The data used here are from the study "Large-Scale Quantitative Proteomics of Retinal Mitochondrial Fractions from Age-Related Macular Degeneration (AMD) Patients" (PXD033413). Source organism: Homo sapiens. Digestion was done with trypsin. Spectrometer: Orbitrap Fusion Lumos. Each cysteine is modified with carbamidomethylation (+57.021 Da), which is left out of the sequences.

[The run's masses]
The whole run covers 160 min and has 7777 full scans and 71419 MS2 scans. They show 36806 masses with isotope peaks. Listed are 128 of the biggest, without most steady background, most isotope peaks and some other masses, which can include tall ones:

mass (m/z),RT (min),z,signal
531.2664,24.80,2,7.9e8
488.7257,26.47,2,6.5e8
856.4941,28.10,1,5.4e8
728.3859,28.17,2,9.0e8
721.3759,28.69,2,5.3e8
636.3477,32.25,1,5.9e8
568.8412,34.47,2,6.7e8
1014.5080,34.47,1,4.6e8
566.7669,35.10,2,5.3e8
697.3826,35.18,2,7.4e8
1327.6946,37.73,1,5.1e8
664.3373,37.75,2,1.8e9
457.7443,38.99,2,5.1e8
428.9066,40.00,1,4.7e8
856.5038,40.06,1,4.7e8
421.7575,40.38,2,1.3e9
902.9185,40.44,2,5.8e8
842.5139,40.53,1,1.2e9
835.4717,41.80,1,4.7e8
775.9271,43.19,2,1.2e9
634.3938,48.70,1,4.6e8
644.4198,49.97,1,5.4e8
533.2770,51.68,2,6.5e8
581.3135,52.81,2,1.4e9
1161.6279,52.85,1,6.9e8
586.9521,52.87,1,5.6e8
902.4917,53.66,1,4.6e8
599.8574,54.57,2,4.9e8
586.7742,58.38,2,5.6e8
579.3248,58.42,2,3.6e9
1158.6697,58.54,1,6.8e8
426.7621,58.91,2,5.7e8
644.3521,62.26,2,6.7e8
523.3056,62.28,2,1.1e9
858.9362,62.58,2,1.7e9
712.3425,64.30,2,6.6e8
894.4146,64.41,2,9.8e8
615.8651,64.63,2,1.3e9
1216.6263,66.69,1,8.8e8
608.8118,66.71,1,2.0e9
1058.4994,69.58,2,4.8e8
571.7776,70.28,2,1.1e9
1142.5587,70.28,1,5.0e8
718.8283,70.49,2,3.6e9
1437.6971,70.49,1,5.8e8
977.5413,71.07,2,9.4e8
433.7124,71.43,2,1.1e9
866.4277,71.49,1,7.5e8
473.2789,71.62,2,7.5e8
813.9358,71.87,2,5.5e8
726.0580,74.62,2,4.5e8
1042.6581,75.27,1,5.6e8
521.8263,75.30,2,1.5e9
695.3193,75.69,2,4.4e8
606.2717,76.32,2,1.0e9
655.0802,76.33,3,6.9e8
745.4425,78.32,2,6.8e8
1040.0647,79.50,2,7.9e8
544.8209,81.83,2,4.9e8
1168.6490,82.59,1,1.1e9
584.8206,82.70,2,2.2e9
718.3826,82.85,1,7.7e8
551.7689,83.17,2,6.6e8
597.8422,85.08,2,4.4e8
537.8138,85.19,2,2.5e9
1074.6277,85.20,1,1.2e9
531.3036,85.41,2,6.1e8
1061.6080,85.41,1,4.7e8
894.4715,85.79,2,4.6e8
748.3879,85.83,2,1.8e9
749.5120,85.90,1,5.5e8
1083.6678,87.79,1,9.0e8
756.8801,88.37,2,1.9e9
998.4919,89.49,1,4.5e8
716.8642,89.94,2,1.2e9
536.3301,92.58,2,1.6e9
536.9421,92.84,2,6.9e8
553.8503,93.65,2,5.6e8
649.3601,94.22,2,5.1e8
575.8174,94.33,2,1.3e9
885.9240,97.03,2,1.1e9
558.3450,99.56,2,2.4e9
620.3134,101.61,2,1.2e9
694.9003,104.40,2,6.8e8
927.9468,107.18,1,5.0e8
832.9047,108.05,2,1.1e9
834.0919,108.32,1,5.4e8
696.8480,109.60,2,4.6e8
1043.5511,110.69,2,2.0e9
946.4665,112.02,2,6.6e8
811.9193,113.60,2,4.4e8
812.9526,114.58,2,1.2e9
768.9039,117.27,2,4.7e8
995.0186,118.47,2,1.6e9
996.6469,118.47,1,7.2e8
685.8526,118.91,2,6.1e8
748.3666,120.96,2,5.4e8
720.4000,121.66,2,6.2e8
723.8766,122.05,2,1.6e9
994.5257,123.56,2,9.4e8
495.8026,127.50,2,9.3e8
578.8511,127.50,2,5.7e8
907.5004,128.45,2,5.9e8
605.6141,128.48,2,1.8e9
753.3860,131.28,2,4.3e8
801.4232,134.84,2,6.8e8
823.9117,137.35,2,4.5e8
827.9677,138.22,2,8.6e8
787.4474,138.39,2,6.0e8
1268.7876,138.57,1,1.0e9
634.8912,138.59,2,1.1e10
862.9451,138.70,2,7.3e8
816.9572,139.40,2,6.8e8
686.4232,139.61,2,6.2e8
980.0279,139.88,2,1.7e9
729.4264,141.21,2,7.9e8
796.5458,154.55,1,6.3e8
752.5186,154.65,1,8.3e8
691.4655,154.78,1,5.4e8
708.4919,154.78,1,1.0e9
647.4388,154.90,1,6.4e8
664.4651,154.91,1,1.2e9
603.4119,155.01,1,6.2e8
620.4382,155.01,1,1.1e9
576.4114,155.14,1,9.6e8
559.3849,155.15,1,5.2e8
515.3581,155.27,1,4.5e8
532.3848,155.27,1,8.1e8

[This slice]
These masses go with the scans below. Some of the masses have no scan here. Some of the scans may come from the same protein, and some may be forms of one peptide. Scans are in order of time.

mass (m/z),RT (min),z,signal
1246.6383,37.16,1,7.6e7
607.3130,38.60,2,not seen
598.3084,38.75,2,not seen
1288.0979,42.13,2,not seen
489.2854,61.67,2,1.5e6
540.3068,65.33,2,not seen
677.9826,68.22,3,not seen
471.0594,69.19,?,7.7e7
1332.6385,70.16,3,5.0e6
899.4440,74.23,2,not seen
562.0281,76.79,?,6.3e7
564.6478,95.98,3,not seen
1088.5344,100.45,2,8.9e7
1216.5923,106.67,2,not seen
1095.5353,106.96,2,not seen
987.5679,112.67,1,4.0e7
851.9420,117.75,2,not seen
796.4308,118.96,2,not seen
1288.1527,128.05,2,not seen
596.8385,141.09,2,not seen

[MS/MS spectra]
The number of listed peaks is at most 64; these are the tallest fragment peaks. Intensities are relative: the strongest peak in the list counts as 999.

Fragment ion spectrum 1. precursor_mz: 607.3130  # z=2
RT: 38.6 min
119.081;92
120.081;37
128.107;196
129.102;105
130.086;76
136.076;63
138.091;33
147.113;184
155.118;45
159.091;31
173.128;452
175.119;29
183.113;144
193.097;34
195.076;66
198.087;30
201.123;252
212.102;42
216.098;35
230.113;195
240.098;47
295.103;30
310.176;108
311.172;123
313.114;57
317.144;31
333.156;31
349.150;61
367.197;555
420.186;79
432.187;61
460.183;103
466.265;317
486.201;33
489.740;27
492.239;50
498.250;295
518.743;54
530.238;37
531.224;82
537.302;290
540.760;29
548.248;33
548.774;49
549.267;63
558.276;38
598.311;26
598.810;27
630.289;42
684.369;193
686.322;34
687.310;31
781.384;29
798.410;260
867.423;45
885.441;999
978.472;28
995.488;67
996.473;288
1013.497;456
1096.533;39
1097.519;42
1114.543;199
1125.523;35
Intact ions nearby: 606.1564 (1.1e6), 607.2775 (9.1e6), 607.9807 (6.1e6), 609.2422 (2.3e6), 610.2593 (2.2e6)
Leading candidate: VTQSNFAVGYK
Estimated confidence: confident
Labelled peaks:
| m/z | ion |
|---|---|
| 147.113 | y1 |
| 310.176 | y2 |
| 367.197 | y3 |
| 466.265 | y4 |
| 537.302 | y5 |
| 684.369 | y6 |
| 798.410 | y7 |
| 885.441 | y8 |
| 1013.497 | y9 |
| 1114.543 | y10 |
| 201.123 | b2 |
| 129.102 | y1-H2O |
| 130.086 | y1-NH3 |
| 781.384 | y7-NH3 |
| 995.488 | y9-H2O |
| 996.473 | y9-NH3 |
| 498.250 | y9-H2O++ |
| 1096.533 | y10-H2O |
| 1097.519 | y10-NH3 |
| 548.774 | y10-H2O++ |
| 549.267 | y10-NH3++ |
| 183.113 | b2-H2O |
| 311.172 | b3-H2O |
| 173.128 | a2 |
| 598.311 | prec-H2O++ |
| 198.087 | internal QS-H2O |
| 212.102 | internal TQ-H2O |
| 216.098 | internal QS |
| 230.113 | internal TQ |
| 317.144 | internal TQS |
| 333.156 | internal NFA |
| 349.150 | internal SNF |
| 420.186 | internal SNFA |
| 120.081 | Imm-F |
| 136.076 | Imm-Y |
| 598.810 | prec-H2O++ iso1 |

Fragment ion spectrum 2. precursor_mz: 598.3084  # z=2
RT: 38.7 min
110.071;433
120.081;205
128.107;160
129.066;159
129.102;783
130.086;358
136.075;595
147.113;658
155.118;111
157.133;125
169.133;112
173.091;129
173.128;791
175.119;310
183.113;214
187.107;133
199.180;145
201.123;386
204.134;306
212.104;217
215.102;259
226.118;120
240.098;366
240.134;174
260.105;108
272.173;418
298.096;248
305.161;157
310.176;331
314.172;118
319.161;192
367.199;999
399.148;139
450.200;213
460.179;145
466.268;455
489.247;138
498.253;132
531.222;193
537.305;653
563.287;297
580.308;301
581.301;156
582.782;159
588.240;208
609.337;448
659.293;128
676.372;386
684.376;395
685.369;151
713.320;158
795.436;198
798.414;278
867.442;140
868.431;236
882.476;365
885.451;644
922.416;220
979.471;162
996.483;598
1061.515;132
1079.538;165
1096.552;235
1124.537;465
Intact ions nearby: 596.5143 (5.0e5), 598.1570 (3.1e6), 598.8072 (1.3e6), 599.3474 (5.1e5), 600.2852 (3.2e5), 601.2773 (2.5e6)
Compared with scan 1, this peptide measures about 18.01 Da lighter. Shared peaks include that scan's y1, y2, y3, y4, y5, y6, y7 and y8. Shifted by that mass: scan 1's b2 to 183.113, y10 to 1096.552.
Leading candidate: VT(-h2o)QSNFAVGYK
Estimated confidence: likely
Competing matches: VTQS(-h2o)NFAVGYK, unlikely
Too few site-determining ions to place the modification firmly.
Labelled peaks for the first candidate:
| m/z | ion |
|---|---|
| 147.113 | y1 |
| 310.176 | y2 |
| 367.199 | y3 |
| 466.268 | y4 |
| 537.305 | y5 |
| 684.376 | y6 |
| 798.414 | y7 |
| 885.451 | y8 |
| 1096.552 | y10 |
| 183.113 | b2 |
| 129.102 | y1-H2O |
| 130.086 | y1-NH3 |
| 867.442 | y8-H2O |
| 996.483 | y9-NH3 |
| 498.253 | y9-H2O++ |
| 713.320 | b7-NH3 |
| 868.431 | b9-H2O |
| 155.118 | a2 |
| 120.081 | Imm-F |
| 136.075 | Imm-Y |

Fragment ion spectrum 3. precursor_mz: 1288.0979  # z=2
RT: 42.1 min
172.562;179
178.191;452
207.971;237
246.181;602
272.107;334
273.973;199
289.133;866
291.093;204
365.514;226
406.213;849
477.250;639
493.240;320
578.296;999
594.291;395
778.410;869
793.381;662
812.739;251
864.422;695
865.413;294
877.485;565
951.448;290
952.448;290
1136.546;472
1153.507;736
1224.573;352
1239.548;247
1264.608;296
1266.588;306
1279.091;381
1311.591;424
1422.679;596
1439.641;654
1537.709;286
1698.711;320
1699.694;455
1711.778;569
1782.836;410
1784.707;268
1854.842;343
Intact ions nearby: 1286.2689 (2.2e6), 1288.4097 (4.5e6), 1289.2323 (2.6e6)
Leading candidate: KGGSYTQAASSDSAQGSDVSLTACKV
Estimated confidence: confident
Labelled peaks:
| m/z | ion |
|---|---|
| 246.181 | y2 |
| 406.213 | y3 |
| 477.250 | y4 |
| 578.296 | y5 |
| 778.410 | y7 |
| 877.485 | y8 |
| 1136.546 | y11 |
| 1264.608 | y12 |
| 1422.679 | y14 |
| 1537.709 | y15 |
| 1711.778 | y17 |
| 1782.836 | y18 |
| 493.240 | b5 |
| 594.291 | b6 |
| 793.381 | b8 |
| 864.422 | b9 |
| 951.448 | b10 |
| 1153.507 | b12 |
| 1311.591 | b14 |
| 1439.641 | b15 |
| 1698.711 | b18 |
| 1279.091 | prec-H2O++ |
| 289.133 | internal CK |
| 952.448 | b10 iso1 |

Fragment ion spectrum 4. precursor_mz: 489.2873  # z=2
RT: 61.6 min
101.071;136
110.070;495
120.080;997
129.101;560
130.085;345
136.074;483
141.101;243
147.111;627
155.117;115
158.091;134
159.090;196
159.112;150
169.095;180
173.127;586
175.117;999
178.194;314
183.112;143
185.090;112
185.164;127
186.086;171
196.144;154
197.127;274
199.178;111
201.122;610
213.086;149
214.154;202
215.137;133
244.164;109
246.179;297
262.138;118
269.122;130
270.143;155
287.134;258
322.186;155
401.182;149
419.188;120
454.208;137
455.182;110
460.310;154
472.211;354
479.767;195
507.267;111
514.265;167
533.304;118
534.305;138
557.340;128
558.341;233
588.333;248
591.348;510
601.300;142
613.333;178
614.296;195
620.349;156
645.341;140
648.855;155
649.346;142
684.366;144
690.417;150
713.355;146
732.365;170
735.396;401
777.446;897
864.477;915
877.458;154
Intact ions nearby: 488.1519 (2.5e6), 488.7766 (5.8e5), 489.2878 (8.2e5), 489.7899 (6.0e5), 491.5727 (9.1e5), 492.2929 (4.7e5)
Leading candidate: LSSVMTIVK
Estimated confidence: confident
Labelled peaks:
| m/z | ion |
|---|---|
| 147.111 | y1 |
| 246.179 | y2 |
| 460.310 | y4 |
| 591.348 | y5 |
| 690.417 | y6 |
| 777.446 | y7 |
| 864.477 | y8 |
| 201.122 | b2 |
| 129.101 | y1-H2O |
| 130.085 | y1-NH3 |
| 183.112 | b2-H2O |
| 270.143 | b3-H2O |
| 601.300 | b6-H2O |
| 173.127 | a2 |

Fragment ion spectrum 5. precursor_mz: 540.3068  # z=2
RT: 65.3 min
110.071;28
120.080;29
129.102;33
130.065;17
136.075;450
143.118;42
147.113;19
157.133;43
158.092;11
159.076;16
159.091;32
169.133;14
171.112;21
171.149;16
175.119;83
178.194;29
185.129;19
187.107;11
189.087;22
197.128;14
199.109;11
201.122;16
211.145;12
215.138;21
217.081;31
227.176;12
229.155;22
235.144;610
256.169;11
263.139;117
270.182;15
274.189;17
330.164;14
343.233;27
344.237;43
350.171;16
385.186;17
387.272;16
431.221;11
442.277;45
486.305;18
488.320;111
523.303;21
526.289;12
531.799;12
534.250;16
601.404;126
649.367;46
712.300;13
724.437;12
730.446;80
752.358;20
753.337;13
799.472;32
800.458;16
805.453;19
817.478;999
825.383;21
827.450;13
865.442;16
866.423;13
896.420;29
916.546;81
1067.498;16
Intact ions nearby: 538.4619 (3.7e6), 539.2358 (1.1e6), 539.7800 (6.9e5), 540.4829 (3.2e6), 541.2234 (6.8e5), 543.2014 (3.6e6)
Leading candidate: YVSELTLVR
Estimated confidence: confident
Labelled peaks:
| m/z | ion |
|---|---|
| 175.119 | y1 |
| 274.189 | y2 |
| 387.272 | y3 |
| 488.320 | y4 |
| 601.404 | y5 |
| 730.446 | y6 |
| 817.478 | y7 |
| 916.546 | y8 |
| 263.139 | b2 |
| 350.171 | b3 |
| 158.092 | y1-NH3 |
| 799.472 | y7-H2O |
| 800.458 | y7-NH3 |
| 235.144 | a2 |
| 531.799 | prec-NH3++ |
| 187.107 | internal VS |
| 189.087 | internal SE-CO |
| 197.128 | internal LT-H2O |
| 215.138 | internal LT |
| 217.081 | internal SE |
| 330.164 | internal SEL |
| 136.075 | Imm-Y |

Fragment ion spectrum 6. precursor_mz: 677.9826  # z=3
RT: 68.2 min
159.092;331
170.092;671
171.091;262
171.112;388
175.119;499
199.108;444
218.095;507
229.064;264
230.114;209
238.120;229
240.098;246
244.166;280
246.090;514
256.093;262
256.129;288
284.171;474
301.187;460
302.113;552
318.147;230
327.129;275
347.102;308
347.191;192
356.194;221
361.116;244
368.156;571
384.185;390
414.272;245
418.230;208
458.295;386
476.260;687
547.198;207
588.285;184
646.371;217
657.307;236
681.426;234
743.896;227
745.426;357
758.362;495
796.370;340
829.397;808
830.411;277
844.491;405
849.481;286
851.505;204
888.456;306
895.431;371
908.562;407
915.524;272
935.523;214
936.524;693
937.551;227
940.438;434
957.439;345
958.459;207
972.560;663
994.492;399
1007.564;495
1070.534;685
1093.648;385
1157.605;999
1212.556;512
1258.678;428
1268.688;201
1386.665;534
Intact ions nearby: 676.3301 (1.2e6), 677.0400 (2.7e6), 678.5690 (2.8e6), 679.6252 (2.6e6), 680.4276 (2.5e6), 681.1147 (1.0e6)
Leading candidate: NMDWVSTQLQATCNVHK
Estimated confidence: confident
Labelled peaks:
| m/z | ion |
|---|---|
| 284.171 | y2 |
| 657.307 | y5 |
| 758.362 | y6 |
| 829.397 | y7 |
| 957.439 | y8 |
| 1070.534 | y9 |
| 1386.665 | y12 |
| 246.090 | b2 |
| 361.116 | b3 |
| 547.198 | b4 |
| 940.438 | y8-NH3 |
| 229.064 | b2-NH3 |
| 218.095 | a2 |
| 159.092 | Imm-W |

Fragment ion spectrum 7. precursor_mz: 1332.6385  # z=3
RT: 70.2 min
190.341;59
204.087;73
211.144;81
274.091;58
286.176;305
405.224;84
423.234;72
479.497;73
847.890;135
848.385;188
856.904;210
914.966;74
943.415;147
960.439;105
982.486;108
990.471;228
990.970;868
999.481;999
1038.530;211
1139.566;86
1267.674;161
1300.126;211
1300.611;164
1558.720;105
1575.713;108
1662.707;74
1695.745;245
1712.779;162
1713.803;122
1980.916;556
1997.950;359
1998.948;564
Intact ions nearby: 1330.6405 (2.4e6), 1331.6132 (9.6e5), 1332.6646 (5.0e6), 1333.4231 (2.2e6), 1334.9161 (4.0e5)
Leading candidate: CGGLVPNLRSGECQLAAVDGGQAGSFLYCNARSPLGSR isolated at M+1
Estimated confidence: possible
Labelled peaks:
| m/z | ion |
|---|---|
| 856.904 | b16++ |
| 1997.950 | b19 |
| 999.481 | b19++ |
| 848.385 | b16-NH3++ |
| 1980.916 | b19-NH3 |
| 990.471 | b19-H2O++ |
| 990.970 | b19-NH3++ |
| 211.144 | internal PL |
| 1998.948 | b19 iso1 |

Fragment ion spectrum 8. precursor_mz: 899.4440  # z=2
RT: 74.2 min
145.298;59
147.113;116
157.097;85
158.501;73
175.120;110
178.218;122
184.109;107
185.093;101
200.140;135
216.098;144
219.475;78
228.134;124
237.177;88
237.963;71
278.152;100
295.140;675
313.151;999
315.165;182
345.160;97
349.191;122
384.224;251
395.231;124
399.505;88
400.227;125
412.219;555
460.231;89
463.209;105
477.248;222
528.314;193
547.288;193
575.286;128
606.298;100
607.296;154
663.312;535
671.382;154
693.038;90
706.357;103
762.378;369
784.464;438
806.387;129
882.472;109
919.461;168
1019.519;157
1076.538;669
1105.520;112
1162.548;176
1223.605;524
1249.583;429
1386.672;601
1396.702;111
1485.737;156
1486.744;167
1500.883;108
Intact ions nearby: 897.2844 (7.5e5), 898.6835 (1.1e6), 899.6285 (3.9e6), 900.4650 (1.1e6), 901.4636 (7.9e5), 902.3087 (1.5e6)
Leading candidate: PSQVYFGGTVVGEQAMK
Estimated confidence: confident
Labelled peaks:
| m/z | ion |
|---|---|
| 147.113 | y1 |
| 278.152 | y2 |
| 349.191 | y3 |
| 477.248 | y4 |
| 606.298 | y5 |
| 663.312 | y6 |
| 762.378 | y7 |
| 1019.519 | y10 |
| 1076.538 | y11 |
| 1223.605 | y12 |
| 1386.672 | y13 |
| 1485.737 | y14 |
| 185.093 | b2 |
| 313.151 | b3 |
| 412.219 | b4 |
| 575.286 | b5 |
| 295.140 | b3-H2O |
| 157.097 | a2 |
| 384.224 | a4 |
| 547.288 | a5 |
| 200.140 | internal QV-CO |
| 216.098 | internal SQ |
| 228.134 | internal QV |
| 315.165 | internal SQV |
| 1486.744 | y14 iso1 |

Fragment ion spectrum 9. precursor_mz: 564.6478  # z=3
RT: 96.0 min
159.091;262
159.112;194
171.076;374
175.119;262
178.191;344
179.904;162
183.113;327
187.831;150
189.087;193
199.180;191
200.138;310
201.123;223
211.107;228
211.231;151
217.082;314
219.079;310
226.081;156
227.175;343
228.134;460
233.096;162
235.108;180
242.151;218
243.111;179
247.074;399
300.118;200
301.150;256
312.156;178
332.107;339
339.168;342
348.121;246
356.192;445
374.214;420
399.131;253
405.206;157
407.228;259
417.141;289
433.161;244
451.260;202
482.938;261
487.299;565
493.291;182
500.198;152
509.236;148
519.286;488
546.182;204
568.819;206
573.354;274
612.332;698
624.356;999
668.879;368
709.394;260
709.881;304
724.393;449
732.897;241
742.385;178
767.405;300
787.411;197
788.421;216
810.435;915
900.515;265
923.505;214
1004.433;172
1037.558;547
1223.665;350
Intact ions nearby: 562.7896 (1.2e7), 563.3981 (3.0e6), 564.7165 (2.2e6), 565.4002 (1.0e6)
Leading candidate: LNQLSVNLWHLAQR
Estimated confidence: confident
Labelled peaks:
| m/z | ion |
|---|---|
| 175.119 | y1 |
| 374.214 | y3 |
| 487.299 | y4 |
| 624.356 | y5 |
| 810.435 | y6 |
| 1037.558 | y8 |
| 519.286 | y8++ |
| 568.819 | y9++ |
| 1223.665 | y10 |
| 612.332 | y10++ |
| 668.879 | y11++ |
| 732.897 | y12++ |
| 228.134 | b2 |
| 356.192 | b3 |
| 724.393 | y12-NH3++ |
| 211.107 | b2-NH3 |
| 339.168 | b3-NH3 |
| 451.260 | b4-H2O |
| 200.138 | a2 |
| 183.113 | internal LS-H2O |
| 201.123 | internal LS |
| 242.151 | internal QL |
| 301.150 | internal SVN |
| 159.091 | Imm-W |

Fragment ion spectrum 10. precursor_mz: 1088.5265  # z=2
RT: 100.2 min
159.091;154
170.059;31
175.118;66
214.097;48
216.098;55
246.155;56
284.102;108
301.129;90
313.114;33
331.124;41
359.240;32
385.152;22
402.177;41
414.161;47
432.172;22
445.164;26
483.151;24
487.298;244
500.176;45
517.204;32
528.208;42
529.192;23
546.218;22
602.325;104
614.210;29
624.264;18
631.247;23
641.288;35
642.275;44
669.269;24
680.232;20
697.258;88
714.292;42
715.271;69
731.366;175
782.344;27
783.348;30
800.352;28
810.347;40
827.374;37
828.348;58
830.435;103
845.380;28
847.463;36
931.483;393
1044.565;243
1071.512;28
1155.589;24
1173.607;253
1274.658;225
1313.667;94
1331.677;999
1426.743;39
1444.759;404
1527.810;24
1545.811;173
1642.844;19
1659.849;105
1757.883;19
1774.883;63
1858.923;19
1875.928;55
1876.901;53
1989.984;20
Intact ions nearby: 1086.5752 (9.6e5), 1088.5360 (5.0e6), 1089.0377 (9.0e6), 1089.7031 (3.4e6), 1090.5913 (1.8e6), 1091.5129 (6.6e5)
Leading candidate: WNTDNTLGTEITVEDQLAR
Estimated confidence: confident
Labelled peaks:
| m/z | ion |
|---|---|
| 175.118 | y1 |
| 246.155 | y2 |
| 359.240 | y3 |
| 487.298 | y4 |
| 602.325 | y5 |
| 731.366 | y6 |
| 830.435 | y7 |
| 931.483 | y8 |
| 1044.565 | y9 |
| 1173.607 | y10 |
| 1274.658 | y11 |
| 1331.677 | y12 |
| 1444.759 | y13 |
| 1545.811 | y14 |
| 1659.849 | y15 |
| 1774.883 | y16 |
| 1875.928 | y17 |
| 1989.984 | y18 |
| 301.129 | b2 |
| 402.177 | b3 |
| 517.204 | b4 |
| 631.247 | b5 |
| 845.380 | b7 |
| 1155.589 | y10-H2O |
| 1313.667 | y12-H2O |
| 1426.743 | y13-H2O |
| 1527.810 | y14-H2O |
| 284.102 | b2-NH3 |
| 385.152 | b3-NH3 |
| 500.176 | b4-NH3 |
| 715.271 | b6-NH3 |
| 827.374 | b7-H2O |
| 828.348 | b7-NH3 |
| 216.098 | internal NT |
| 313.114 | internal NTD-H2O |
| 331.124 | internal NTD |
| 432.172 | internal TDNT |
| 445.164 | internal NTDN |
| 159.091 | Imm-W |

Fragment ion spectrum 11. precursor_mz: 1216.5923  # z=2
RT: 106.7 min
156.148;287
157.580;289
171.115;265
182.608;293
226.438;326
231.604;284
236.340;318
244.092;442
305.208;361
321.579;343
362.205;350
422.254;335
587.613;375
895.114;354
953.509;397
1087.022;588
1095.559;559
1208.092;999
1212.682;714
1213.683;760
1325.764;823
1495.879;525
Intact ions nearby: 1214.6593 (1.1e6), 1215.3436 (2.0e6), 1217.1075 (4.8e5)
Leading candidate: NEYDDNGEGIILFRPSHLTNK
Estimated confidence: probable
Labelled peaks:
| m/z | ion |
|---|---|
| 362.205 | y3 |
| 1212.682 | y10 |
| 1325.764 | y11 |
| 1495.879 | y13 |
| 244.092 | b2 |
| 1208.092 | prec-NH3++ |
| 1213.683 | y10 iso1 |

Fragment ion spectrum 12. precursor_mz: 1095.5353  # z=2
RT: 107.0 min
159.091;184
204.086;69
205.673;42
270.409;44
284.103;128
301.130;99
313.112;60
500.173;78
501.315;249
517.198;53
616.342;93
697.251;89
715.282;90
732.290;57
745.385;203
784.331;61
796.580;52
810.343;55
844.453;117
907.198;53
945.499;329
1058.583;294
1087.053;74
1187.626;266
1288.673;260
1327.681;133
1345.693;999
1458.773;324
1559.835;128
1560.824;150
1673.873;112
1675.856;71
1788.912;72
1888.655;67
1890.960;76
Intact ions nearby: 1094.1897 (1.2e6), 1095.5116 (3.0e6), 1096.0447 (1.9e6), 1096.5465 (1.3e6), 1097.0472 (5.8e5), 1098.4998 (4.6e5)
Against scan 10, this peptide measures about 14.02 Da heavier. Recurring here: scan 10's b2 and b4. Shifted by that mass: that scan's y4 to 501.315, y5 to 616.342, y6 to 745.385, y7 to 844.453, y8 to 945.499.
Leading candidate: WNTDNTLGTEITVEDQLAR(me)
Estimated confidence: likely
Competing matches: WNTDNTLGTEITVED(me)QLAR, unlikely
Too few site-determining ions to place the modification firmly.
Labelled peaks for the first candidate:
| m/z | ion |
|---|---|
| 501.315 | y4 |
| 616.342 | y5 |
| 745.385 | y6 |
| 844.453 | y7 |
| 945.499 | y8 |
| 1058.583 | y9 |
| 1187.626 | y10 |
| 1288.673 | y11 |
| 1345.693 | y12 |
| 1458.773 | y13 |
| 1559.835 | y14 |
| 1673.873 | y15 |
| 1788.912 | y16 |
| 301.130 | b2 |
| 517.198 | b4 |
| 732.290 | b6 |
| 1327.681 | y12-H2O |
| 284.103 | b2-NH3 |
| 500.173 | b4-NH3 |
| 159.091 | Imm-W |

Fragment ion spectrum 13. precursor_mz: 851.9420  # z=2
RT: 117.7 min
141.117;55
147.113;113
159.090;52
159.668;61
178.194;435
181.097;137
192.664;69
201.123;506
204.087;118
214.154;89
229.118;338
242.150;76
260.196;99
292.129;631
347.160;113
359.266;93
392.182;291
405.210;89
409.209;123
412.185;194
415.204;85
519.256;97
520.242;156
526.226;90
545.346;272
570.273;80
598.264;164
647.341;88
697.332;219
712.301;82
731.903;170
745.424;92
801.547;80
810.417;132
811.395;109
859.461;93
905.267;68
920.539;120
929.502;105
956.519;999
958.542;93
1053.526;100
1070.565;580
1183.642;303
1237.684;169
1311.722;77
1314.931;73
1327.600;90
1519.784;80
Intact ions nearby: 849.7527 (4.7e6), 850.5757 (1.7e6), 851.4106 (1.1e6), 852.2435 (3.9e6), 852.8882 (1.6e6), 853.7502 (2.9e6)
Leading candidate: DLYQLNPNAEWVIK
Estimated confidence: confident
Labelled peaks:
| m/z | ion |
|---|---|
| 147.113 | y1 |
| 260.196 | y2 |
| 359.266 | y3 |
| 545.346 | y4 |
| 745.424 | y6 |
| 859.461 | y7 |
| 956.519 | y8 |
| 1070.565 | y9 |
| 1183.642 | y10 |
| 1311.722 | y11 |
| 229.118 | b2 |
| 392.182 | b3 |
| 520.242 | b4 |
| 1053.526 | y9-NH3 |
| 647.341 | y11-H2O++ |
| 1327.600 | b11-NH3 |
| 201.123 | a2 |
| 214.154 | internal QL-CO |
| 242.150 | internal QL |
| 292.129 | internal YQ |
| 405.210 | internal LYQ |
| 412.185 | internal PNAE |
| 519.256 | internal YQLN |
| 598.264 | internal PNAEW |
| 697.332 | internal PNAEWV |
| 159.090 | Imm-W |

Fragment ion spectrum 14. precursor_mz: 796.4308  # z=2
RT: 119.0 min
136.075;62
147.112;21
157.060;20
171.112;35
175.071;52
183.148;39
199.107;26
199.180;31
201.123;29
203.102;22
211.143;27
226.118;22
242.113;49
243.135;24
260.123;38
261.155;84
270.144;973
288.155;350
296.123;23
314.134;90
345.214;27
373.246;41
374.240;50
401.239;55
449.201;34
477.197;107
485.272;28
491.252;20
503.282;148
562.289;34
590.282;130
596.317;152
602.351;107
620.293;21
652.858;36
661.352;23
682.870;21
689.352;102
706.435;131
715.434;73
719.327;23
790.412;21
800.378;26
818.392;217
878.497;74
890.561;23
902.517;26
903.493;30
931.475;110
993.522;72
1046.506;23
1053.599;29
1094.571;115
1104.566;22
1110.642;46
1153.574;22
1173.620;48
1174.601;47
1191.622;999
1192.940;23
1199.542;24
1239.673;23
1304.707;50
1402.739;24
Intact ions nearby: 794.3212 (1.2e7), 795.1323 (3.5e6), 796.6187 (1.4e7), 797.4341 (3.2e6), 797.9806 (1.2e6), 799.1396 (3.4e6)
Leading candidate: SSLLPTDYLVEINK
Estimated confidence: confident
Labelled peaks:
| m/z | ion |
|---|---|
| 147.112 | y1 |
| 261.155 | y2 |
| 374.240 | y3 |
| 503.282 | y4 |
| 602.351 | y5 |
| 715.434 | y6 |
| 878.497 | y7 |
| 993.522 | y8 |
| 1094.571 | y9 |
| 1191.622 | y10 |
| 596.317 | y10++ |
| 1304.707 | y11 |
| 652.858 | y11++ |
| 175.071 | b2 |
| 288.155 | b3 |
| 401.239 | b4 |
| 485.272 | y4-H2O |
| 1173.620 | y10-H2O |
| 1174.601 | y10-NH3 |
| 157.060 | b2-H2O |
| 270.144 | b3-H2O |
| 373.246 | a4 |
| 171.112 | internal PT-CO |
| 183.148 | internal LP-CO |
| 199.107 | internal PT |
| 201.123 | internal SL |
| 211.143 | internal LP |
| 243.135 | internal EI |
| 296.123 | internal PTD-H2O |
| 314.134 | internal PTD |
| 477.197 | internal PTDY |
| 491.252 | internal DYLV |
| 590.282 | internal PTDYL |
| 689.352 | internal PTDYLV |
| 136.075 | Imm-Y |

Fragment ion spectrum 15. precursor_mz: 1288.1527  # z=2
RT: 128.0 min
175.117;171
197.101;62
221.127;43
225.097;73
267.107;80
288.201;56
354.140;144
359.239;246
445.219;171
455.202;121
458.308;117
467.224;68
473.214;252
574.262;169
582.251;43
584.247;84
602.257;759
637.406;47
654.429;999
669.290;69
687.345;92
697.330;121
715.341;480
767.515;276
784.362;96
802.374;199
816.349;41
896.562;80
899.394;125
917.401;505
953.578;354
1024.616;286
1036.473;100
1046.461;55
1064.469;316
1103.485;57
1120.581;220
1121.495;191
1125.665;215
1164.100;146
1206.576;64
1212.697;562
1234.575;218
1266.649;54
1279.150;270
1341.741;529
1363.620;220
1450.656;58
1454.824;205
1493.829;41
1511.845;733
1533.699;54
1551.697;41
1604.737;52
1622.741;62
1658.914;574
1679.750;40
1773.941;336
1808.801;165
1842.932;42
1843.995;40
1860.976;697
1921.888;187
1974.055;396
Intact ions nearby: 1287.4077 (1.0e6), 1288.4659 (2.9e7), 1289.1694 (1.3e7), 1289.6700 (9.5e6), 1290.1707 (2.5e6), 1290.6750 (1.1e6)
Leading candidate: TFSHELSDFGLESTAGEIPVVAIR
Estimated confidence: confident
Labelled peaks:
| m/z | ion |
|---|---|
| 175.117 | y1 |
| 288.201 | y2 |
| 359.239 | y3 |
| 458.308 | y4 |
| 654.429 | y6 |
| 767.515 | y7 |
| 896.562 | y8 |
| 953.578 | y9 |
| 1024.616 | y10 |
| 1125.665 | y11 |
| 1212.697 | y12 |
| 1341.741 | y13 |
| 1454.824 | y14 |
| 1511.845 | y15 |
| 1658.914 | y16 |
| 1773.941 | y17 |
| 1860.976 | y18 |
| 1974.055 | y19 |
| 1120.581 | y21++ |
| 1164.100 | y22++ |
| 473.214 | b4 |
| 602.257 | b5 |
| 715.341 | b6 |
| 802.374 | b7 |
| 917.401 | b8 |
| 1064.469 | b9 |
| 1121.495 | b10 |
| 1234.575 | b11 |
| 1363.620 | b12 |
| 1450.656 | b13 |
| 1551.697 | b14 |
| 1622.741 | b15 |
| 1679.750 | b16 |
| 1808.801 | b17 |
| 1921.888 | b18 |
| 637.406 | y6-NH3 |
| 1493.829 | y15-H2O |
| 455.202 | b4-H2O |
| 584.247 | b5-H2O |
| 697.330 | b6-H2O |
| 784.362 | b7-H2O |
| 899.394 | b8-H2O |
| 1046.461 | b9-H2O |
| 1103.485 | b10-H2O |
| 1533.699 | b14-H2O |
| 1604.737 | b15-H2O |
| 221.127 | a2 |
| 445.219 | a4 |
| 574.262 | a5 |
| 687.345 | a6 |
| 1036.473 | a9 |
| 1206.576 | a11 |
| 1279.150 | prec-H2O++ |
| 225.097 | internal SH |
| 267.107 | internal HE |
| 354.140 | internal SHE |
| 467.224 | internal SHEL |

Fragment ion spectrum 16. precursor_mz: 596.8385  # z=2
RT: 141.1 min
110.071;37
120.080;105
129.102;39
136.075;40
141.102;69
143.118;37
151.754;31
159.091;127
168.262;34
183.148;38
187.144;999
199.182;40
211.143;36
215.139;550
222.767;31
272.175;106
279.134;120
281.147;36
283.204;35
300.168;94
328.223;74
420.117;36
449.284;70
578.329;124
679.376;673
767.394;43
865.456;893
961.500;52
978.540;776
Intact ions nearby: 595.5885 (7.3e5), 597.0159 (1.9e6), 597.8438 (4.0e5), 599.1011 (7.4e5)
Leading candidate: TLLWTELFR(me)
Estimated confidence: likely
Competing matches: TLLWTE(me)LFR, unlikely
Too few site-determining ions to place the modification firmly.
Labelled peaks for the first candidate:
| m/z | ion |
|---|---|
| 449.284 | y3 |
| 578.329 | y4 |
| 679.376 | y5 |
| 865.456 | y6 |
| 978.540 | y7 |
| 215.139 | b2 |
| 328.223 | b3 |
| 187.144 | a2 |
| 272.175 | internal LW-CO |
| 300.168 | internal LW |
| 120.080 | Imm-F |
| 159.091 | Imm-W |

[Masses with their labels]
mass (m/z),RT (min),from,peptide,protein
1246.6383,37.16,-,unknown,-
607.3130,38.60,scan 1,VTQSNFAVGYK,VDAC1
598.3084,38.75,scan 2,VT(-h2o)QSNFAVGYK (site uncertain),VDAC1
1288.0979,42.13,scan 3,KGGSYTQAASSDSAQGSDVSLTACKV,HLA-A
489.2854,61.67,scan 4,LSSVMTIVK,MRM3
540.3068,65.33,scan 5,YVSELTLVR,PDGFRB
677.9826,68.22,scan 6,NMDWVSTQLQATCNVHK,FADS1
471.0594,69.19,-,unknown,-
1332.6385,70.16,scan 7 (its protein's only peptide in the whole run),CGGLVPNLRSGECQLAAVDGGQAGSFLYCNARSPLGSR isolated at M+1 (uncertain),"NEU4, if the peptide is right (rests on one peptide)"
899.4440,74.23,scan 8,PSQVYFGGTVVGEQAMK,ITGA6
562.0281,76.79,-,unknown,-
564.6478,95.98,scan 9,LNQLSVNLWHLAQR,VPS35L
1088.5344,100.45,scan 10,WNTDNTLGTEITVEDQLAR,VDAC1
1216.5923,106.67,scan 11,NEYDDNGEGIILFRPSHLTNK,PDIA3
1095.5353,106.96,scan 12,WNTDNTLGTEITVEDQLAR(me) (site uncertain),VDAC1
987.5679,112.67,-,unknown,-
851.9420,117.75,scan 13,DLYQLNPNAEWVIK,ARHGAP18
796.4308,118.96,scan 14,SSLLPTDYLVEINK,UTRN
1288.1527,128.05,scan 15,TFSHELSDFGLESTAGEIPVVAIR,PDIA3
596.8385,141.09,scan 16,TLLWTELFR(me) (site uncertain),NDUFS8

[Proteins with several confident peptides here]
- Scans 1, 2, 10 and 12: 2 peptides of Non-selective voltage-gated ion channel VDAC1 (VDAC1, P21796). These scans cover residues 75-93 and 164-174 of its 283 residues.
- Scans 11 and 15: 2 peptides of Protein disulfide-isomerase A3 (PDIA3, P30101). These scans cover residues 194-214 and 306-329 of its 505 residues.